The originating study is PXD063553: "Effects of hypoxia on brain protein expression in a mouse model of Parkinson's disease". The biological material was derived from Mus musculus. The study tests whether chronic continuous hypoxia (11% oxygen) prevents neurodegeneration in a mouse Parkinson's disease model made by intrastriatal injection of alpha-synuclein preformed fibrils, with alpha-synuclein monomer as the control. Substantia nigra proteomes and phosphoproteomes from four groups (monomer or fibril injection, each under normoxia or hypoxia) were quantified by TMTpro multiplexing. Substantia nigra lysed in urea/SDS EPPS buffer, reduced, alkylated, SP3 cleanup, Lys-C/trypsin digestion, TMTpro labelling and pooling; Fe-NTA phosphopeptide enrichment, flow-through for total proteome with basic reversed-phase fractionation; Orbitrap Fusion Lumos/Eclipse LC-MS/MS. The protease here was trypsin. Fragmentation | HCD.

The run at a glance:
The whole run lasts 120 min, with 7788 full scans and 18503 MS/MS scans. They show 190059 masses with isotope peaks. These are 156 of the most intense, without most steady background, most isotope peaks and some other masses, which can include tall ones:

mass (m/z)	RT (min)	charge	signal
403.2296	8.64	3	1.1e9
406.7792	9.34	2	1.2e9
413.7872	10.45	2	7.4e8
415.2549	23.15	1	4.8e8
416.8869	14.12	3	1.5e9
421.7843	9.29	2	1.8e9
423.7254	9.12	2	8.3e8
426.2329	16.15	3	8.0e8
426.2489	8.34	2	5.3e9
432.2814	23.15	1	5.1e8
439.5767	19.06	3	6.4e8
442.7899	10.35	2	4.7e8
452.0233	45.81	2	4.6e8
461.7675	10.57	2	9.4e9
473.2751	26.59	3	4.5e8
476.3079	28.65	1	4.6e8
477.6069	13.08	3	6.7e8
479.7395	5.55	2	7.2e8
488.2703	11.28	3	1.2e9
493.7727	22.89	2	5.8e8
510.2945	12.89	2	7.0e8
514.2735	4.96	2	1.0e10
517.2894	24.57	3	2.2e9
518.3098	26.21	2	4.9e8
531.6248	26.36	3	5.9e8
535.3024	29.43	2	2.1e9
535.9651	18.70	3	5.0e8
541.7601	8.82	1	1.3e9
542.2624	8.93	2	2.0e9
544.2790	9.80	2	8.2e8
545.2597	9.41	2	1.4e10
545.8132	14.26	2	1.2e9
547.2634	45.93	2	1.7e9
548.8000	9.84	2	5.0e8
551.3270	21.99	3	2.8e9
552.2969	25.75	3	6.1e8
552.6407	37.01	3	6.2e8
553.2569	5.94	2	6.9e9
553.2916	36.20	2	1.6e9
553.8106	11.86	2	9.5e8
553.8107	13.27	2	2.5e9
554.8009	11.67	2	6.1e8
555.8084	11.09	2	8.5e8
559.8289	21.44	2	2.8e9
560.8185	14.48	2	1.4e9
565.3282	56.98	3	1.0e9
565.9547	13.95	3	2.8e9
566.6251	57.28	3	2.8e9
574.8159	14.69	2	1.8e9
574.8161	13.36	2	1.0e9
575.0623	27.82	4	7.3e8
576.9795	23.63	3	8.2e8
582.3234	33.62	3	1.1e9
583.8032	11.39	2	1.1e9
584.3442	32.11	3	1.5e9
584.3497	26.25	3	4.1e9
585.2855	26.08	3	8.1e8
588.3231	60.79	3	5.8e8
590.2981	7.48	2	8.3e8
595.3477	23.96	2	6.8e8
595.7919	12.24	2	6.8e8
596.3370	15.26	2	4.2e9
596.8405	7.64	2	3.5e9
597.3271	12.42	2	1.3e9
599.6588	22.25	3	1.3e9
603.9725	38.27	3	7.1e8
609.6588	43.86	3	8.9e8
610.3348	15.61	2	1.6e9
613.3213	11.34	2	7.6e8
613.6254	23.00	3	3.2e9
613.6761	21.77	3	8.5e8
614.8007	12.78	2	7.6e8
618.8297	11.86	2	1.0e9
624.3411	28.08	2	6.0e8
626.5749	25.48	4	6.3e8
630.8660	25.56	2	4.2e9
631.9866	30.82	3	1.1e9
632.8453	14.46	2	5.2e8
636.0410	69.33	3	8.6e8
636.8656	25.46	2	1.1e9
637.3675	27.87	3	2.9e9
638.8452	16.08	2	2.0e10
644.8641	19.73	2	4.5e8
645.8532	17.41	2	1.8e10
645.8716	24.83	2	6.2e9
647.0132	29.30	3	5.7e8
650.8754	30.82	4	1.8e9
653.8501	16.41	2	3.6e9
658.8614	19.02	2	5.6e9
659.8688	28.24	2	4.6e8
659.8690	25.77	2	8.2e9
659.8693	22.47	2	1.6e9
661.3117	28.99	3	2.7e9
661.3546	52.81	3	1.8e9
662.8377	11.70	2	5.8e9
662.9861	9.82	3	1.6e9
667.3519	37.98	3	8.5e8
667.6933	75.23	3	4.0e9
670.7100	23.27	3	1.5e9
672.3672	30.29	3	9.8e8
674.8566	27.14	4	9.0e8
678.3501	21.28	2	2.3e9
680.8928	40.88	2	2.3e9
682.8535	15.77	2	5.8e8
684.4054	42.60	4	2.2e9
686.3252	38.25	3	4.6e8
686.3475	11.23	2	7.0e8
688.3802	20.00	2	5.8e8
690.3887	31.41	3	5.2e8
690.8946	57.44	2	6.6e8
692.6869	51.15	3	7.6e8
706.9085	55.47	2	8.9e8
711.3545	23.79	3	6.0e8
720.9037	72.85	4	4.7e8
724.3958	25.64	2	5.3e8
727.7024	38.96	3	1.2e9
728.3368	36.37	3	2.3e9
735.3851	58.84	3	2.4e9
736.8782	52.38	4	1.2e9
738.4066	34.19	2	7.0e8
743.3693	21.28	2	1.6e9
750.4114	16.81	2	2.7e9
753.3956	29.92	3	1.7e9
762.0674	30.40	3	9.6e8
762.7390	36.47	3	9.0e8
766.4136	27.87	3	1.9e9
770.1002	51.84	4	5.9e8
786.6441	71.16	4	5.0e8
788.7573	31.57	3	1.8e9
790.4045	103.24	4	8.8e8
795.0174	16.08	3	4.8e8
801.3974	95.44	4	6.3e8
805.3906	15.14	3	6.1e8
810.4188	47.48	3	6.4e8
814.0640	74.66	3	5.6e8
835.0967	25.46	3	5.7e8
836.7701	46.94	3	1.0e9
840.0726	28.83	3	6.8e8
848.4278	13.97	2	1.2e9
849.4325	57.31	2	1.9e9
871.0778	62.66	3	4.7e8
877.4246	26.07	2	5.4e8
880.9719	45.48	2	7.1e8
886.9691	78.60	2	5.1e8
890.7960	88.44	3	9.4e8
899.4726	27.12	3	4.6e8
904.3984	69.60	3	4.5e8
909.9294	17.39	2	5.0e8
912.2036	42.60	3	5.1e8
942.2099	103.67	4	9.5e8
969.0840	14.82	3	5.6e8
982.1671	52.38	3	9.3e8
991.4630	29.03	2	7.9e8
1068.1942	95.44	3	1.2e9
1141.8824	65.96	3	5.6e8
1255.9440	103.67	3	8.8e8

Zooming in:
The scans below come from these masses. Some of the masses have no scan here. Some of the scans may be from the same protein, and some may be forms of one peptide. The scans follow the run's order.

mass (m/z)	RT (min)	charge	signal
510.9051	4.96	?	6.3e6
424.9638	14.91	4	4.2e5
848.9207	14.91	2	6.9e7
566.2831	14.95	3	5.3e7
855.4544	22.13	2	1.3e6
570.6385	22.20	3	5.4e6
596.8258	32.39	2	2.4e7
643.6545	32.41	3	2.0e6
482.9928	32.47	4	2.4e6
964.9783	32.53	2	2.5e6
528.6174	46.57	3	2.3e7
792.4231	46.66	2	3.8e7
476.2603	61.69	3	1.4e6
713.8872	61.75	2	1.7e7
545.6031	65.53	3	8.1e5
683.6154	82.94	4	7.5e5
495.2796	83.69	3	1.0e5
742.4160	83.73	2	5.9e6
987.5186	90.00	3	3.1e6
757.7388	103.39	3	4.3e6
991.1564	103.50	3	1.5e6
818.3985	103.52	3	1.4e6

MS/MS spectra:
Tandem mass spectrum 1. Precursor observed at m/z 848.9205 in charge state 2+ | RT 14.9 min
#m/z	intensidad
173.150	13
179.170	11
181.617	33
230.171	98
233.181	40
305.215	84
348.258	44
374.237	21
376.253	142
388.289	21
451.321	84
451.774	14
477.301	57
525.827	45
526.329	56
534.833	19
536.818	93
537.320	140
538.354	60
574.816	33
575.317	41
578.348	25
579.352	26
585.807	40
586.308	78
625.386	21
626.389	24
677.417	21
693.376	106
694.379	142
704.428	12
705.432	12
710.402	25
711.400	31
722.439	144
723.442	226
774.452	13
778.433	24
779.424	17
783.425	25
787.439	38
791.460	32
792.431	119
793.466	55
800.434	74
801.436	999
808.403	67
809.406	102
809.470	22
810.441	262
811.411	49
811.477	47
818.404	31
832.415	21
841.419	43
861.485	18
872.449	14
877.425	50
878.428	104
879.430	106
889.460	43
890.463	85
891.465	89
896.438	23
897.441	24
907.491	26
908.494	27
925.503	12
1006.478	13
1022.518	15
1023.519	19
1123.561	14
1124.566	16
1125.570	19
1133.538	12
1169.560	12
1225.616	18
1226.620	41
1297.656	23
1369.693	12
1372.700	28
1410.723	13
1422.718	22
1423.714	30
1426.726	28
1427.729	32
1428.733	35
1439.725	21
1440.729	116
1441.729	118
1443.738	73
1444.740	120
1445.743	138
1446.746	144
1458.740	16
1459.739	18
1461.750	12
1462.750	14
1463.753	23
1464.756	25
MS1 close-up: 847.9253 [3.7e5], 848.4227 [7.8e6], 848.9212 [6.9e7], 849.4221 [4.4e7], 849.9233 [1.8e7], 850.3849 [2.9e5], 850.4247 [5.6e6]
Peaks accounted for:
| m/z | ion |
|---|---|
| 451.321 | y1 |
| 793.466 | y4 |
| 891.465 | y5-NH3 |
| 908.494 | y5 |
| 1023.519 | y6 |
| 1124.566 | y7 |
| 1125.570 | y7+i |
| 1225.616 | y8 |
Interpretation: [TMTpro]-S[Phospho]TTDDDVQK[TMTpro], strong, 90%

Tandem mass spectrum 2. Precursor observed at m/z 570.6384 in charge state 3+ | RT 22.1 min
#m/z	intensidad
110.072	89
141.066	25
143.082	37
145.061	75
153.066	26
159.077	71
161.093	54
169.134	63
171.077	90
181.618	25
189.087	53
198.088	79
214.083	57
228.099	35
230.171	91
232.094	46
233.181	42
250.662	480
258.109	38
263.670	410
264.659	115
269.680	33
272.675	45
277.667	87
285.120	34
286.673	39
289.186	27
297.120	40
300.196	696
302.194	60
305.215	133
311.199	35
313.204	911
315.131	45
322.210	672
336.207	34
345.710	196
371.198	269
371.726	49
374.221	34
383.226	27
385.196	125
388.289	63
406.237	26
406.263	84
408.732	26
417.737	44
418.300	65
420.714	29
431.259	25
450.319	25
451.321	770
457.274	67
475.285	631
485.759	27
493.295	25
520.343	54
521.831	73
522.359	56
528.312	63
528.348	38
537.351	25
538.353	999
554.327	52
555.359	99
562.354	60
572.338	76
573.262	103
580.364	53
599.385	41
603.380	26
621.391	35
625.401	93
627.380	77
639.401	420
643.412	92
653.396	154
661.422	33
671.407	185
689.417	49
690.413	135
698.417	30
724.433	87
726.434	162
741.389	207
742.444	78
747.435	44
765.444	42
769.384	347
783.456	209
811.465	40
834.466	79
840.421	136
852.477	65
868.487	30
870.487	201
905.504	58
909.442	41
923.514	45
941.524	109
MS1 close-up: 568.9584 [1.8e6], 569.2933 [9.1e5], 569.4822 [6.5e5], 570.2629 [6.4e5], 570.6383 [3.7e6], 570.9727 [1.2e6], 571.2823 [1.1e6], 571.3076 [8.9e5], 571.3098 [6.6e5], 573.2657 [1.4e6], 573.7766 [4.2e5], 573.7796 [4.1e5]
Peaks accounted for:
| m/z | ion |
|---|---|
| 214.083 | int. SGS-H2O |
| 232.094 | int. SGS |
| 269.680 | y2^2 |
| 305.215 | tag ion |
| 311.199 | y3-H2O^2 |
| 383.226 | y5-H2O^2 |
| 406.263 | b1 |
| 451.321 | y1 |
| 475.285 | b2-H3PO4 |
| 520.343 | y2-H2O |
| 538.353 | y2 |
| 572.338 | b3-H3PO4 |
| 573.262 | b2 |
| 621.391 | y3-H2O |
| 639.401 | y3 |
| 671.407 | b4-H3PO4 |
| 726.434 | y4 |
| 741.389 | a4 |
| 742.444 | b5-H3PO4 |
| 765.444 | y5-H2O |
| 769.384 | b4 |
| 783.456 | y5 |
| 840.421 | b5 |
| 852.477 | y6-H2O |
| 870.487 | y6 |
| 909.442 | b6-H2O |
| 923.514 | y7-H2O |
| 941.524 | y7 |
Interpretation: [TMTpro]-TS[Phospho]PVASGSTSK[TMTpro], very strong, 99%

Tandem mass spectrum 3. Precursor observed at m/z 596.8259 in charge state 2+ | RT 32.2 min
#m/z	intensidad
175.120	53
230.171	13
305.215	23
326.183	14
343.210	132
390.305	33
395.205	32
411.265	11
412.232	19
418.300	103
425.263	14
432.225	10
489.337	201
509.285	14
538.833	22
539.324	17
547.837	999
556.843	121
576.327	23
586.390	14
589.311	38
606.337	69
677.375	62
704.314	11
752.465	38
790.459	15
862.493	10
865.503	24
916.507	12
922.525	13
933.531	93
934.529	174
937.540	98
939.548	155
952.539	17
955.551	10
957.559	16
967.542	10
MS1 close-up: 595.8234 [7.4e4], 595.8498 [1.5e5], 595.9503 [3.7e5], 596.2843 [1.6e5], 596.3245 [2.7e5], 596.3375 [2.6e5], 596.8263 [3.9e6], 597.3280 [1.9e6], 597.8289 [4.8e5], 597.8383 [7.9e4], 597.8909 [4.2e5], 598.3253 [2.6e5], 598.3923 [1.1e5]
Peaks accounted for:
| m/z | ion |
|---|---|
| 175.120 | y1 |
| 305.215 | tag ion |
| 326.183 | y3-NH3 |
| 343.210 | y3 |
| 390.305 | a1 |
| 412.232 | y4-H3PO4 |
| 418.300 | b1 |
| 489.337 | b2 |
| 509.285 | y5-H3PO4 |
| 547.837 | precursor-H3PO4^2 |
| 586.390 | b3 |
| 606.337 | y6-H3PO4 |
| 677.375 | y7-H3PO4 |
| 704.314 | y6 |
| 752.465 | b5-H3PO4 |
Interpretation: [TMTpro]-LAPPS[Phospho]PAR, very strong, 99%

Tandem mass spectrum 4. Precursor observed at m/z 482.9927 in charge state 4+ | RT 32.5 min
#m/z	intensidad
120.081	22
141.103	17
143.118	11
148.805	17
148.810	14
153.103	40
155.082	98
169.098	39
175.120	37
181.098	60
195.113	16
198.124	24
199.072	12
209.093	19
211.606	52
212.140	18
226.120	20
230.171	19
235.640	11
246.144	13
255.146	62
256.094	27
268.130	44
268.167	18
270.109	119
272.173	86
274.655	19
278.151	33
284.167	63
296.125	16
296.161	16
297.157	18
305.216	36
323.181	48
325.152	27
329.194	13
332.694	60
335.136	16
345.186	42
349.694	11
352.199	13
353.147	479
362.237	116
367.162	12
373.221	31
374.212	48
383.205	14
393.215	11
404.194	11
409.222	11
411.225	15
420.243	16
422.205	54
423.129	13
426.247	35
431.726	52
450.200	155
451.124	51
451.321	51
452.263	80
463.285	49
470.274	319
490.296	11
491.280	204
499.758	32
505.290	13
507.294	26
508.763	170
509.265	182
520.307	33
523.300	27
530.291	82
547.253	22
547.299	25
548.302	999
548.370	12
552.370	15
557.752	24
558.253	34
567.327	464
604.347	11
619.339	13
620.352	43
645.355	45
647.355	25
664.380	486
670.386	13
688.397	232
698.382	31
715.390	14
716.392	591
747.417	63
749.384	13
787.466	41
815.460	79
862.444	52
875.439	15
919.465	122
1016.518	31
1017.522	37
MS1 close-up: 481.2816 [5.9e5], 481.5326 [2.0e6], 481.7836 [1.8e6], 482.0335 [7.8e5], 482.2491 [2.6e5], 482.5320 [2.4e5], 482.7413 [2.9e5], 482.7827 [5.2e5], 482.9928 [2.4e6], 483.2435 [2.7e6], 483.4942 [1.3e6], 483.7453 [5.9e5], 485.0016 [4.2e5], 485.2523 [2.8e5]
Peaks accounted for:
| m/z | ion |
|---|---|
| 141.103 | int. PA-CO |
| 155.082 | int. GP |
| 169.098 | int. PA |
| 175.120 | y1 |
| 195.113 | int. PP |
| 226.120 | int. GPA |
| 235.640 | y4^2 |
| 255.146 | y2-NH3 |
| 268.167 | int. PAV |
| 270.109 | int. PGD |
| 272.173 | y2 |
| 278.151 | int. PPT-H2O |
| 284.167 | y5^2 |
| 296.161 | int. PPT |
| 305.216 | tag ion |
| 332.694 | y6^2 |
| 362.237 | b1 |
| 373.221 | y3 |
| 374.212 | y7-H3PO4^2 |
| 393.215 | int. PPPT |
| 431.726 | y8-H3PO4^2 |
| 451.124 | int. PGDT[Phospho] |
| 452.263 | y4-H2O |
| 463.285 | a2 |
| 470.274 | y4 |
| 491.280 | b2 |
| 508.763 | y10-H3PO4^2 |
| 509.265 | y10-H3PO4^2+i |
| 520.307 | a3 |
| 530.291 | b3-H2O |
| 548.302 | b3 |
| 557.752 | y10^2 |
| 567.327 | y5 |
| 645.355 | b4 |
| 647.355 | y6-NH3 |
| 664.380 | y6 |
| 688.397 | a5 |
| 698.382 | b5-H2O |
| 716.392 | b5 |
| 747.417 | y7-H3PO4 |
| 787.466 | a6 |
| 815.460 | b6 |
| 862.444 | y8-H3PO4 |
| 919.465 | y9-H3PO4 |
| 1016.518 | y10-H3PO4 |
| 1017.522 | y10-H3PO4+i |
Interpretation: [TMTpro]-GEGPAVPGDT[Phospho]PPPTPR, very strong, 99%

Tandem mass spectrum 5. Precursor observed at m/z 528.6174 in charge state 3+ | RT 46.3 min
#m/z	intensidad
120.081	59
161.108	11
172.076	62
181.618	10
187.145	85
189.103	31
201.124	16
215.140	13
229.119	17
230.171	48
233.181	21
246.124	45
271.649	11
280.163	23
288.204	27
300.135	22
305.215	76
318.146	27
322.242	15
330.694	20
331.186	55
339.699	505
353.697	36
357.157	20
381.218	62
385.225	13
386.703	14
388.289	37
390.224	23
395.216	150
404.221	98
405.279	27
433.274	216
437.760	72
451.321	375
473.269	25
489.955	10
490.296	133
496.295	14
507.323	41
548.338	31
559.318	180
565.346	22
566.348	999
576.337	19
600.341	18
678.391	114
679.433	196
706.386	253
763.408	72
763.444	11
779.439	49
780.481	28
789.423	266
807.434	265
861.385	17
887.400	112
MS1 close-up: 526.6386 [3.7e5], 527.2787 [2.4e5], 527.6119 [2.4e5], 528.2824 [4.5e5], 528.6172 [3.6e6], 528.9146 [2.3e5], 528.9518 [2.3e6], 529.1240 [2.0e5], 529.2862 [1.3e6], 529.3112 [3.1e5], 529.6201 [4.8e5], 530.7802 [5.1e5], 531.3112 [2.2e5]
Peaks accounted for:
| m/z | ion |
|---|---|
| 120.081 | immonium F |
| 187.145 | int. TI-CO |
| 201.124 | int. ID-CO |
| 215.140 | int. TI |
| 229.119 | int. ID |
| 305.215 | tag ion |
| 405.279 | a1 |
| 433.274 | b1 |
| 451.321 | y1 |
| 473.269 | b2-NH3 |
| 490.296 | b2 |
| 548.338 | y2-H2O |
| 559.318 | b3-H3PO4 |
| 566.348 | y2 |
| 679.433 | y3 |
| 706.386 | b4-H3PO4 |
| 780.481 | y4 |
| 807.434 | b5-H3PO4 |
| 887.400 | b5-H2O |
Interpretation: [TMTpro]-QGS[Phospho]FTIDK[TMTpro], very strong, 99%

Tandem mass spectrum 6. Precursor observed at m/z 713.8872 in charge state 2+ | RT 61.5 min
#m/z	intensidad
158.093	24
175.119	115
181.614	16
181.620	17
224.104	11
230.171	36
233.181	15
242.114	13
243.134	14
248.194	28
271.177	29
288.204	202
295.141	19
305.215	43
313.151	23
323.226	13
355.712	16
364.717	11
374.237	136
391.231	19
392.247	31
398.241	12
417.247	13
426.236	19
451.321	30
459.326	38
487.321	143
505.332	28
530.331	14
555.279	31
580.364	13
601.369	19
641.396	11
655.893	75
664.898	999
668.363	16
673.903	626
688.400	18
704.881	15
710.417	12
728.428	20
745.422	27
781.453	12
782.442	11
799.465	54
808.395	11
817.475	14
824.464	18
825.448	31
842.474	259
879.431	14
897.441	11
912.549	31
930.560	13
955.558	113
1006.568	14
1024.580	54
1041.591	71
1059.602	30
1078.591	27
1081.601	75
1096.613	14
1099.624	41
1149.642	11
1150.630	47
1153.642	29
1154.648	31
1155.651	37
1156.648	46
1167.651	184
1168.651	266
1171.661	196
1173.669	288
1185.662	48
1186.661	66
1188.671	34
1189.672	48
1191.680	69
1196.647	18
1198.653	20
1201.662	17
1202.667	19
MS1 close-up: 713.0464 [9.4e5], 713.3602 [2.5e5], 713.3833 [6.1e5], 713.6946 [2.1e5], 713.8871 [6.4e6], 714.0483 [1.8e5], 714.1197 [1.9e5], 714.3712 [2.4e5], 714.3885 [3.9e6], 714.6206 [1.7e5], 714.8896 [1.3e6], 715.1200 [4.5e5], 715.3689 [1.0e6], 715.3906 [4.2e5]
Peaks accounted for:
| m/z | ion |
|---|---|
| 158.093 | y1-NH3 |
| 175.119 | y1 |
| 224.104 | int. PGS-H2O |
| 242.114 | int. PGS |
| 243.134 | int. LE |
| 271.177 | y2-NH3 |
| 288.204 | y2 |
| 305.215 | tag ion |
| 313.151 | int. PGSA |
| 417.247 | y3 |
| 426.236 | int. PGSAL |
| 487.321 | b2-H3PO4 |
| 530.331 | y4 |
| 555.279 | int. PGSALE |
| 601.369 | y5 |
| 641.396 | b4-H3PO4 |
| 664.898 | precursor-H3PO4^2 |
| 688.400 | y6 |
| 704.881 | precursor-H2O^2 |
| 728.428 | b5-H3PO4 |
| 745.422 | y7 |
| 799.465 | b6-H3PO4 |
| 808.395 | b5-H2O |
| 824.464 | y8-H2O |
| 825.448 | y8-NH3 |
| 842.474 | y8 |
| 879.431 | b6-H2O |
| 897.441 | b6 |
| 912.549 | b7-H3PO4 |
| 955.558 | y9 |
| 1041.591 | b8-H3PO4 |
Interpretation: [TMTpro]-S[Phospho]LPGSALELR, very strong, 99%

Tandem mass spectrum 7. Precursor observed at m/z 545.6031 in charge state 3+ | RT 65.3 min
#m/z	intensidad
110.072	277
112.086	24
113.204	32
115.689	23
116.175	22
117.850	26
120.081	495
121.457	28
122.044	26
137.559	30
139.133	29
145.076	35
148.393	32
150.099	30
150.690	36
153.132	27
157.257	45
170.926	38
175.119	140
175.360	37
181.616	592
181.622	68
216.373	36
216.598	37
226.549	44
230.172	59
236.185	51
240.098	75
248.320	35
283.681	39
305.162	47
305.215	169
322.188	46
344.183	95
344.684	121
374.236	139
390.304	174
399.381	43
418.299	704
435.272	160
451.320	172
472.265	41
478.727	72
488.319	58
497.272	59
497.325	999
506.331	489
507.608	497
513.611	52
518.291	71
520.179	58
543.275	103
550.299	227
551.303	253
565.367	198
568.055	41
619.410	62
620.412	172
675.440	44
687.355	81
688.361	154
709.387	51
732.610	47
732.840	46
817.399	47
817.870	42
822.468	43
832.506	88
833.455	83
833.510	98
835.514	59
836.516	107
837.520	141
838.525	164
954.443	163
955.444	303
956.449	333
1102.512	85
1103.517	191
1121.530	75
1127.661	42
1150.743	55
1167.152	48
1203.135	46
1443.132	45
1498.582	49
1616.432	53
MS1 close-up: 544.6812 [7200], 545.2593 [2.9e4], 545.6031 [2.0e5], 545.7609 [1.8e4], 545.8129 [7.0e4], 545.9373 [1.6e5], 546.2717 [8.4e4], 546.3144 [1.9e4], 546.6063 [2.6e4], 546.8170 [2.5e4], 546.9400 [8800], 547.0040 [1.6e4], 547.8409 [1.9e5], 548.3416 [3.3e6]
Peaks accounted for:
| m/z | ion |
|---|---|
| 110.072 | immonium H |
| 112.086 | immonium R-NH3 |
| 120.081 | immonium F |
| 175.119 | y1 |
| 305.162 | y2-NH3 |
| 305.215 | tag ion |
| 322.188 | y2 |
| 344.183 | y5^2 |
| 390.304 | a1 |
| 418.299 | b1 |
| 435.272 | y3 |
| 550.299 | y4 |
| 565.367 | b2 |
| 687.355 | y5 |
Interpretation: [TMTpro]-IFSS[Phospho]EHDIFR, moderate, 80%; or [TMTpro]-IFS[Phospho]SEHDIFR, very weak, 20%

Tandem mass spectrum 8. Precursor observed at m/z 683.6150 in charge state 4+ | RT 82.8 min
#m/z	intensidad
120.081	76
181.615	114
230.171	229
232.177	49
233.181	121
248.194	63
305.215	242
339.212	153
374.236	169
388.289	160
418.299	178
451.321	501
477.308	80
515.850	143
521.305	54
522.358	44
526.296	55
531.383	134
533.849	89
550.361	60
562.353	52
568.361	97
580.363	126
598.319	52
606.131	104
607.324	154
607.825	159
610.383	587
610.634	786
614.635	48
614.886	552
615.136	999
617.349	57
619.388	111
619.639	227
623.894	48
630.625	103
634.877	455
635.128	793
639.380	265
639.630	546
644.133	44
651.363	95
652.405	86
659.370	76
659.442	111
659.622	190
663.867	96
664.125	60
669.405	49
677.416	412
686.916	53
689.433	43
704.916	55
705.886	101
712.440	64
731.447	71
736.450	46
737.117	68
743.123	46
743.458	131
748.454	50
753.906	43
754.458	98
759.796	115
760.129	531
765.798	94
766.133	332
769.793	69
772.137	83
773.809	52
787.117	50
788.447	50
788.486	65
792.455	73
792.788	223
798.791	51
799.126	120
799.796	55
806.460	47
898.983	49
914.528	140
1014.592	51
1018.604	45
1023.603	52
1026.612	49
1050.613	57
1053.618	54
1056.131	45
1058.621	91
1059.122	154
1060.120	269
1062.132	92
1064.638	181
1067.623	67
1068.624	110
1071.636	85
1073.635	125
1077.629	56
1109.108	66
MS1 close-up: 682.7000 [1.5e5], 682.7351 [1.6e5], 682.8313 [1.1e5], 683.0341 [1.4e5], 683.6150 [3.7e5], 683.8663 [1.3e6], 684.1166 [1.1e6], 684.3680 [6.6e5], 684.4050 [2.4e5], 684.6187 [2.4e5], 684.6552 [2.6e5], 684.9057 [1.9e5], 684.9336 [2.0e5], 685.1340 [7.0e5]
Peaks accounted for:
| m/z | ion |
|---|---|
| 305.215 | tag ion |
| 339.212 | y3^2 |
| 418.299 | b1 |
| 451.321 | y1 |
| 531.383 | b2 |
| 562.353 | y2-H2O |
| 580.363 | y2 |
| 659.442 | b3 |
| 677.416 | y3 |
| 788.447 | y4-H2O |
| 788.486 | b4 |
| 806.460 | y4 |
| 914.528 | b6-H3PO4 |
Interpretation: [TMTpro]-LLQEGS[Phospho]PSDITTLSVEPEK[TMTpro], strong, 85%

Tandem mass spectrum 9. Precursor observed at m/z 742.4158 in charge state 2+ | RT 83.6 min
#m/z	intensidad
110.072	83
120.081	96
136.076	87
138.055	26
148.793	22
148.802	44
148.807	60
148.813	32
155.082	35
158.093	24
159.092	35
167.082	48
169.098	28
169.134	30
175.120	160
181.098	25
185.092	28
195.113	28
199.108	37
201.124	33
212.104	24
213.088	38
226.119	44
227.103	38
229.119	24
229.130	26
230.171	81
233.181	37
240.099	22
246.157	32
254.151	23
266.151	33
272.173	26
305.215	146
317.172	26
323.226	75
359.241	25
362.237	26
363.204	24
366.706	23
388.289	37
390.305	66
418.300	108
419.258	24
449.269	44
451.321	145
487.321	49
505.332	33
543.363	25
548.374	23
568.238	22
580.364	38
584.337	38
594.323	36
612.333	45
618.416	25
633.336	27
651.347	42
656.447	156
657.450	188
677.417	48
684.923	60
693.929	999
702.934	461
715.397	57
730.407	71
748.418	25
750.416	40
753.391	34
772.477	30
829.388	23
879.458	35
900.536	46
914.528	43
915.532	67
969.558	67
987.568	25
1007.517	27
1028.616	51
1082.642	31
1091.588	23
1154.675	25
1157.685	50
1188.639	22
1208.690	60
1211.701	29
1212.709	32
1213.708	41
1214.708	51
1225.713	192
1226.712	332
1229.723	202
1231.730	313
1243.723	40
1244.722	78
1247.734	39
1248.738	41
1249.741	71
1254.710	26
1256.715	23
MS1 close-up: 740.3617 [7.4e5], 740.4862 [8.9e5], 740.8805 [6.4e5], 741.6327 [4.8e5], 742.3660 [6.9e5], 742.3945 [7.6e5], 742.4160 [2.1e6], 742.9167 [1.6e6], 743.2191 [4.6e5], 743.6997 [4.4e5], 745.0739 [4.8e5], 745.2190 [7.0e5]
Peaks accounted for:
| m/z | ion |
|---|---|
| 158.093 | y1-NH3 |
| 175.120 | y1 |
| 229.130 | y2-NH3 |
| 246.157 | y2 |
| 305.215 | tag ion |
| 359.241 | y3 |
| 390.305 | a1 |
| 418.300 | b1 |
| 487.321 | b2-H3PO4 |
| 543.363 | y5 |
| 656.447 | y6 |
| 730.407 | b4-H3PO4 |
| 914.528 | b6-H3PO4 |
Interpretation: [TMTpro]-IS[Phospho]QDLALIAR, strong, 90%

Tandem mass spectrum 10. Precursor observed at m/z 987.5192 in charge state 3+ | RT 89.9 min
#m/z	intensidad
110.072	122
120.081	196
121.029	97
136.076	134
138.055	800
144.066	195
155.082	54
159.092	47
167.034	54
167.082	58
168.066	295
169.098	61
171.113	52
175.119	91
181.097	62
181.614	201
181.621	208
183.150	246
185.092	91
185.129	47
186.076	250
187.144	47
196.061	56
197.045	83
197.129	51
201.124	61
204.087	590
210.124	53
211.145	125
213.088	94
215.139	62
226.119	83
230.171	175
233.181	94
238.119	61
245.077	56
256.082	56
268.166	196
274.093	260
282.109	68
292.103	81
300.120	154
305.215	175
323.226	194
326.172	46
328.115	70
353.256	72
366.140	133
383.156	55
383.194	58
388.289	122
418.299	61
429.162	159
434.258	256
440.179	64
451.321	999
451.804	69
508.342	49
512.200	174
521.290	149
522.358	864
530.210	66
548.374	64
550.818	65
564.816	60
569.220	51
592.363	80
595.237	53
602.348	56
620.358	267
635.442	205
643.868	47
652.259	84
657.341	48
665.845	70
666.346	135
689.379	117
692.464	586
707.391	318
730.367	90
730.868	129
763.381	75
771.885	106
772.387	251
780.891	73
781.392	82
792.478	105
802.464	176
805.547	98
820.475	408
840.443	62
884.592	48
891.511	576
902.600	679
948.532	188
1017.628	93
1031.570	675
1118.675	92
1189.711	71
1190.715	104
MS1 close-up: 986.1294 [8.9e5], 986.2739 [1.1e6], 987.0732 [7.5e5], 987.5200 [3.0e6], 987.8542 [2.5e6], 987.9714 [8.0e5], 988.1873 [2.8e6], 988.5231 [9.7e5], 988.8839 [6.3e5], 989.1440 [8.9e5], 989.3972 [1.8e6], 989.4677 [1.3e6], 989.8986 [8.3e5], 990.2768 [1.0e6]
Peaks accounted for:
| m/z | ion |
|---|---|
| 167.082 | int. PS-H2O |
| 171.113 | int. LG |
| 183.150 | int. PL-CO |
| 185.092 | int. PS |
| 185.129 | int. LA |
| 187.144 | int. TL-CO |
| 197.129 | int. TL-H2O |
| 201.124 | int. SL |
| 211.145 | int. PL |
| 213.088 | int. DP |
| 215.139 | int. TL |
| 245.077 | int. DE |
| 268.166 | int. PLG |
| 282.109 | int. PSD-H2O |
| 300.120 | int. PSD |
| 305.215 | tag ion |
| 326.172 | int. DPL |
| 383.194 | int. DPLG |
| 429.162 | int. PSDE |
| 434.258 | b1 |
| 451.321 | y1 |
| 451.804 | y6^2 |
| 521.290 | b2 |
| 522.358 | y2 |
| 530.210 | int. PSDET |
| 592.363 | a3 |
| 602.348 | b3-H2O |
| 620.358 | b3 |
| 635.442 | y3 |
| 689.379 | b4-H2O |
| 692.464 | y4 |
| 707.391 | b4 |
| 792.478 | a5 |
| 802.464 | b5-H2O |
| 805.547 | y5 |
| 820.475 | b5 |
| 891.511 | b6 |
| 902.600 | y6 |
| 948.532 | b7 |
| 1017.628 | y7 |
| 1031.570 | b8-H3PO4 |
| 1118.675 | y8 |
| 1189.711 | y9 |
| 1190.715 | y9+i |
Interpretation: [TMTpro]-ESVSLAGT[Phospho]PSDETLATDPLGLAK[TMTpro], strong, 95%

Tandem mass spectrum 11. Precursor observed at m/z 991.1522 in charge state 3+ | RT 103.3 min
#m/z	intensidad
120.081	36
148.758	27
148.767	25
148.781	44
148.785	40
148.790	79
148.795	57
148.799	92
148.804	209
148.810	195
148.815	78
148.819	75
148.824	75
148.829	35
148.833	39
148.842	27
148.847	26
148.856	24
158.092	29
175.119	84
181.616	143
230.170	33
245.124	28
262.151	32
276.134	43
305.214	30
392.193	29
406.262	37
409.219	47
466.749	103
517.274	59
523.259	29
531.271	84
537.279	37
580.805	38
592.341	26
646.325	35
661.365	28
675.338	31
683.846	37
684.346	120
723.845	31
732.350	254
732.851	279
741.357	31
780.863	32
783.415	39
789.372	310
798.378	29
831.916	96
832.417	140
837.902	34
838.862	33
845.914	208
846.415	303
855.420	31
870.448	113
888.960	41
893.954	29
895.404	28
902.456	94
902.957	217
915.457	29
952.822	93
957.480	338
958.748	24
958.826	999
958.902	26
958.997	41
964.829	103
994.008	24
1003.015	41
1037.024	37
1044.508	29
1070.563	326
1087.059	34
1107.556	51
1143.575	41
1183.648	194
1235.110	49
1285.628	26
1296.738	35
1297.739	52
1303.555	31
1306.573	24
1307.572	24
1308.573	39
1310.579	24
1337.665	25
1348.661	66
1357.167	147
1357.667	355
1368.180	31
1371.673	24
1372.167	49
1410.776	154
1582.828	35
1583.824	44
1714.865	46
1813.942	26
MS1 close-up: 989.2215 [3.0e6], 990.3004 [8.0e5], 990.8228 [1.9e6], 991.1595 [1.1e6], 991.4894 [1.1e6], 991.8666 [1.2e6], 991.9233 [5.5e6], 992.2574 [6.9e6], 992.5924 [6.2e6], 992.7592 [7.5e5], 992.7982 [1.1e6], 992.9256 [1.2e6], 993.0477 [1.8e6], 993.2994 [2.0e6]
Peaks accounted for:
| m/z | ion |
|---|---|
| 120.081 | immonium F |
| 158.092 | y1-NH3 |
| 175.119 | y1 |
| 245.124 | y2-NH3 |
| 262.151 | y2 |
| 305.214 | tag ion |
| 392.193 | y3-NH3 |
| 406.262 | b1 |
| 409.219 | y3 |
| 466.749 | b5-H3PO4^2 |
| 531.271 | b6-H3PO4^2 |
| 537.279 | y4 |
| 580.805 | b7-H3PO4^2 |
| 592.341 | b2 |
| 646.325 | b8-H3PO4^2 |
| 661.365 | b3-H3PO4 |
| 684.346 | y5 |
| 732.350 | b10-H3PO4^2 |
| 732.851 | b10-H3PO4^2+i |
| 783.415 | y6 |
| 789.372 | b11-H3PO4^2 |
| 845.914 | b12-H3PO4^2 |
| 846.415 | b12-H3PO4^2+i |
| 870.448 | y7 |
| 902.456 | b13-H3PO4^2 |
| 957.480 | y8 |
| 958.997 | b14-H3PO4^2 |
| 1070.563 | y9 |
| 1183.648 | y10 |
| 1296.738 | y11 |
| 1297.739 | y11+i |
| 1348.661 | b9-H3PO4 |
| 1410.776 | y12 |
| 1582.828 | y14 |
| 1583.824 | y14+i |
Interpretation: [TMTpro]-TWS[Phospho]RDEVMGDNLLLSSVFQFSR, very strong, 98%

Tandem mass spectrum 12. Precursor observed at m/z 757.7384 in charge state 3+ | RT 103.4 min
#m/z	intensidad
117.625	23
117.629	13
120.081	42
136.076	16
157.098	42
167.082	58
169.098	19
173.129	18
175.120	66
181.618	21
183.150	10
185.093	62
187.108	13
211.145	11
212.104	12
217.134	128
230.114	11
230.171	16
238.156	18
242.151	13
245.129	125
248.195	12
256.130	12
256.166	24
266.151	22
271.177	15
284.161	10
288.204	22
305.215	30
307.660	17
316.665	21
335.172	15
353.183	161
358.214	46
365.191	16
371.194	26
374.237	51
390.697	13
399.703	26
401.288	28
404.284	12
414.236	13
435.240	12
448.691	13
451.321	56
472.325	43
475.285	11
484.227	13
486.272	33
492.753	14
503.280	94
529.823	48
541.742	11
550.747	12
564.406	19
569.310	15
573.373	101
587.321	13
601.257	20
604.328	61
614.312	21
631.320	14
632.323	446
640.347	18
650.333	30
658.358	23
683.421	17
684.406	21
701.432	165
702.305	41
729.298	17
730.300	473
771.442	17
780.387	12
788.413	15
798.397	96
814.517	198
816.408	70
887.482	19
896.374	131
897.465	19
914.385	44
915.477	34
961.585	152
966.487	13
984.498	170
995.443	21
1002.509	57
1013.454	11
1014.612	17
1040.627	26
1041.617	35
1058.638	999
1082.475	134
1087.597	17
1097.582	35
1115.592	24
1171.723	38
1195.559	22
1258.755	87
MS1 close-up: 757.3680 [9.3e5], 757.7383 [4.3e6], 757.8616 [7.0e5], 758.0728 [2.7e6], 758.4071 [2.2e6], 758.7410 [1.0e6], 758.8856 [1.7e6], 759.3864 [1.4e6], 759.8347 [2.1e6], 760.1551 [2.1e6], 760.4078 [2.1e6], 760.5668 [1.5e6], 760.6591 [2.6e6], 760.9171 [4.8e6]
Peaks accounted for:
| m/z | ion |
|---|---|
| 120.081 | immonium F |
| 157.098 | int. PS-CO |
| 167.082 | int. PS-H2O |
| 169.098 | int. SV-H2O |
| 175.120 | y1 |
| 183.150 | int. LP-CO |
| 185.093 | int. PS |
| 187.108 | int. SV |
| 211.145 | int. LP |
| 212.104 | int. QT-H2O |
| 217.134 | int. PF-CO |
| 230.114 | int. QT |
| 242.151 | int. LQ |
| 245.129 | int. PF |
| 266.151 | int. PSV-H2O |
| 271.177 | y2-NH3 |
| 284.161 | int. PSV |
| 288.204 | y2 |
| 305.215 | tag ion |
| 358.214 | int. LPF |
| 371.194 | int. PSVS |
| 401.288 | y3 |
| 414.236 | int. LQTA |
| 472.325 | y4 |
| 486.272 | int. PFLQ |
| 503.280 | b2-H3PO4 |
| 529.823 | y9^2 |
| 573.373 | y5 |
| 587.321 | int. PFLQT |
| 601.257 | b2 |
| 632.323 | b3-H3PO4 |
| 658.358 | int. PFLQTA |
| 683.421 | y6-H2O |
| 684.406 | y6-NH3 |
| 701.432 | y6 |
| 702.305 | a3 |
| 730.300 | b3 |
| 814.517 | y7 |
| 816.408 | b5-H3PO4 |
| 896.374 | b5-H2O |
| 914.385 | b5 |
| 915.477 | b6-H3PO4 |
| 961.585 | y8 |
| 995.443 | b6-H2O |
| 1002.509 | b7-H3PO4 |
| 1013.454 | b6 |
| 1040.627 | y9-H2O |
| 1041.617 | y9-NH3 |
| 1058.638 | y9 |
| 1082.475 | b7-H2O |
| 1115.592 | b8-H3PO4 |
| 1171.723 | y10 |
| 1195.559 | b8-H2O |
| 1258.755 | y11 |
Interpretation: [TMTpro]-S[Phospho]EEPSVSLPFLQTALLR, very strong, 99%

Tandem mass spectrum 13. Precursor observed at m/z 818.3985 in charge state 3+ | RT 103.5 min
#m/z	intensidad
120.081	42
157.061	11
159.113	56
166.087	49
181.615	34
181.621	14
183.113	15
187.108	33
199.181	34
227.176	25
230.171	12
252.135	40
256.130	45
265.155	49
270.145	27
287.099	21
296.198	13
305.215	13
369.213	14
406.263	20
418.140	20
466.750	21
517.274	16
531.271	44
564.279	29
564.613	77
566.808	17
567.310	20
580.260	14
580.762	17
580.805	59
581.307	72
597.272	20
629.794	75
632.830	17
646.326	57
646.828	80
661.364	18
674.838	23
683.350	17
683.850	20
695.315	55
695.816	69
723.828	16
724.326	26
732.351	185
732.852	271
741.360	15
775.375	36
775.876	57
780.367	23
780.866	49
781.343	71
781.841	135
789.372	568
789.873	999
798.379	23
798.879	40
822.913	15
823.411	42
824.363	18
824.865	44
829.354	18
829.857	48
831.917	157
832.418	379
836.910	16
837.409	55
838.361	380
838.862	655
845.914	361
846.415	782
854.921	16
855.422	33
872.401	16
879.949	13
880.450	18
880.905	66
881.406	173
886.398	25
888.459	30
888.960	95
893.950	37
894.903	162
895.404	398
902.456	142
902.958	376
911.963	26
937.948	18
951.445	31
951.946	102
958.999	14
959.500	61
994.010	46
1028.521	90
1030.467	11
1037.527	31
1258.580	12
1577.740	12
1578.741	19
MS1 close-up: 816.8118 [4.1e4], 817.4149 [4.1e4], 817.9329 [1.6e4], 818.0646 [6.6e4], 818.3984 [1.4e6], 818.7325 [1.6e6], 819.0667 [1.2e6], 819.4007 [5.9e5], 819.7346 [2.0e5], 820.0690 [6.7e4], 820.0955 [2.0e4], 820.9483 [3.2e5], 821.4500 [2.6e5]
Against scan 11, this peptide measures about 518.26 Da lighter. The two peak together, so the shorter may have broken off the longer in the ion source. Recurring here: scan 11's b1. Moved by the same mass: that scan's y5 to 166.087 (y1 here), y6 to 265.155 (y2 here).
Peaks accounted for:
| m/z | ion |
|---|---|
| 120.081 | immonium F |
| 166.087 | y1 |
| 265.155 | y2 |
| 287.099 | int. GDN |
| 305.215 | tag ion |
| 406.263 | b1 |
| 418.140 | int. MGDN |
| 466.750 | b5-H3PO4^2 |
| 531.271 | b6-H3PO4^2 |
| 580.260 | b6^2 |
| 580.762 | b6^2+i |
| 580.805 | b7-H3PO4^2 |
| 581.307 | b7-H3PO4^2+i |
| 629.794 | b7^2 |
| 646.326 | b8-H3PO4^2 |
| 646.828 | b8-H3PO4^2+i |
| 661.364 | b3-H3PO4 |
| 674.838 | b9-H3PO4^2 |
| 695.315 | b8^2 |
| 695.816 | b8^2+i |
| 723.828 | b9^2 |
| 724.326 | b9^2+i |
| 732.351 | b10-H3PO4^2 |
| 732.852 | b10-H3PO4^2+i |
| 781.343 | b10^2 |
| 789.372 | b11-H3PO4^2 |
| 789.873 | b11-H3PO4^2+i |
| 829.354 | b11-H2O^2 |
| 838.361 | b11^2 |
| 838.862 | b11^2+i |
| 845.914 | b12-H3PO4^2 |
| 894.903 | b12^2 |
| 902.456 | b13-H3PO4^2 |
| 951.445 | b13^2 |
| 958.999 | b14-H3PO4^2 |
| 1030.467 | b5 |
| 1258.580 | b7 |
| 1577.740 | b11-H3PO4 |
| 1578.741 | b11-H3PO4+i |
Interpretation: [TMTpro]-TWS[Phospho]RDEVMGDNLLLSSVF, strong, 95%

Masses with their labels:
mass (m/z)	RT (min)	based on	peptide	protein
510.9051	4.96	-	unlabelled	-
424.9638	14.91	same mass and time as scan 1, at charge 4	[TMTpro]-S[Phospho]TTDDDVQK[TMTpro]	Ncoa1
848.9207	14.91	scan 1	[TMTpro]-S[Phospho]TTDDDVQK[TMTpro]	Ncoa1
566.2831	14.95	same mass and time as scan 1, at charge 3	[TMTpro]-S[Phospho]TTDDDVQK[TMTpro]	Ncoa1
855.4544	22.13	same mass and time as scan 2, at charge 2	[TMTpro]-TS[Phospho]PVASGSTSK[TMTpro]	Cep170
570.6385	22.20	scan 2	[TMTpro]-TS[Phospho]PVASGSTSK[TMTpro]	Cep170
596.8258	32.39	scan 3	[TMTpro]-LAPPS[Phospho]PAR	Ppfia3
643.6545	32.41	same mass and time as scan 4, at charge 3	[TMTpro]-GEGPAVPGDT[Phospho]PPPTPR	Ppfia3
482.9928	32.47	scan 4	[TMTpro]-GEGPAVPGDT[Phospho]PPPTPR	Ppfia3
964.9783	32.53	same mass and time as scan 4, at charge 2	[TMTpro]-GEGPAVPGDT[Phospho]PPPTPR	Ppfia3
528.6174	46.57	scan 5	[TMTpro]-QGS[Phospho]FTIDK[TMTpro]	Cep170
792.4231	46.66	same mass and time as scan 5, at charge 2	[TMTpro]-QGS[Phospho]FTIDK[TMTpro]	Cep170
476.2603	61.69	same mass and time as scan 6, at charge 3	[TMTpro]-S[Phospho]LPGSALELR	Ppfia3
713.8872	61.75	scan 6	[TMTpro]-S[Phospho]LPGSALELR	Ppfia3
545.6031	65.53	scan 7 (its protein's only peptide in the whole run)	[TMTpro]-IFSS[Phospho]EHDIFR (site uncertain)	Acadl (rests on one peptide)
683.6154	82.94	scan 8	[TMTpro]-LLQEGS[Phospho]PSDITTLSVEPEK[TMTpro]	Ncoa1
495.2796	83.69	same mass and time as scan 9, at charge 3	[TMTpro]-IS[Phospho]QDLALIAR	Cep170
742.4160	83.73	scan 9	[TMTpro]-IS[Phospho]QDLALIAR	Cep170
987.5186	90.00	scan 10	[TMTpro]-ESVSLAGT[Phospho]PSDETLATDPLGLAK[TMTpro]	Ppfia3
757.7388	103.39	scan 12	[TMTpro]-S[Phospho]EEPSVSLPFLQTALLR	Cep170
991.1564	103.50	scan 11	[TMTpro]-TWS[Phospho]RDEVMGDNLLLSSVFQFSR	Cep170
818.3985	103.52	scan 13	[TMTpro]-TWS[Phospho]RDEVMGDNLLLSSVF	Cep170

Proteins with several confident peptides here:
- Scans 1 and 8: 2 peptides of Nuclear receptor coactivator 1 (Ncoa1, P70365). These scans cover residues 88-96 and 697-715 of its 1447 residues.
- Scans 2, 5, 9, 11, 12 and 13: 6 peptides of Centrosomal protein of 170 kDa (Cep170, Q6A065). These scans cover residues 443-459, 827-834, 1068-1078, 1295-1304 and 1405-1426 of its 1588 residues.
- Scans 3, 4, 6 and 10: 4 peptides of Liprin-alpha-3 (Ppfia3, P60469). These scans cover residues 508-517, 679-686, 705-720 and 785-807 of its 1194 residues.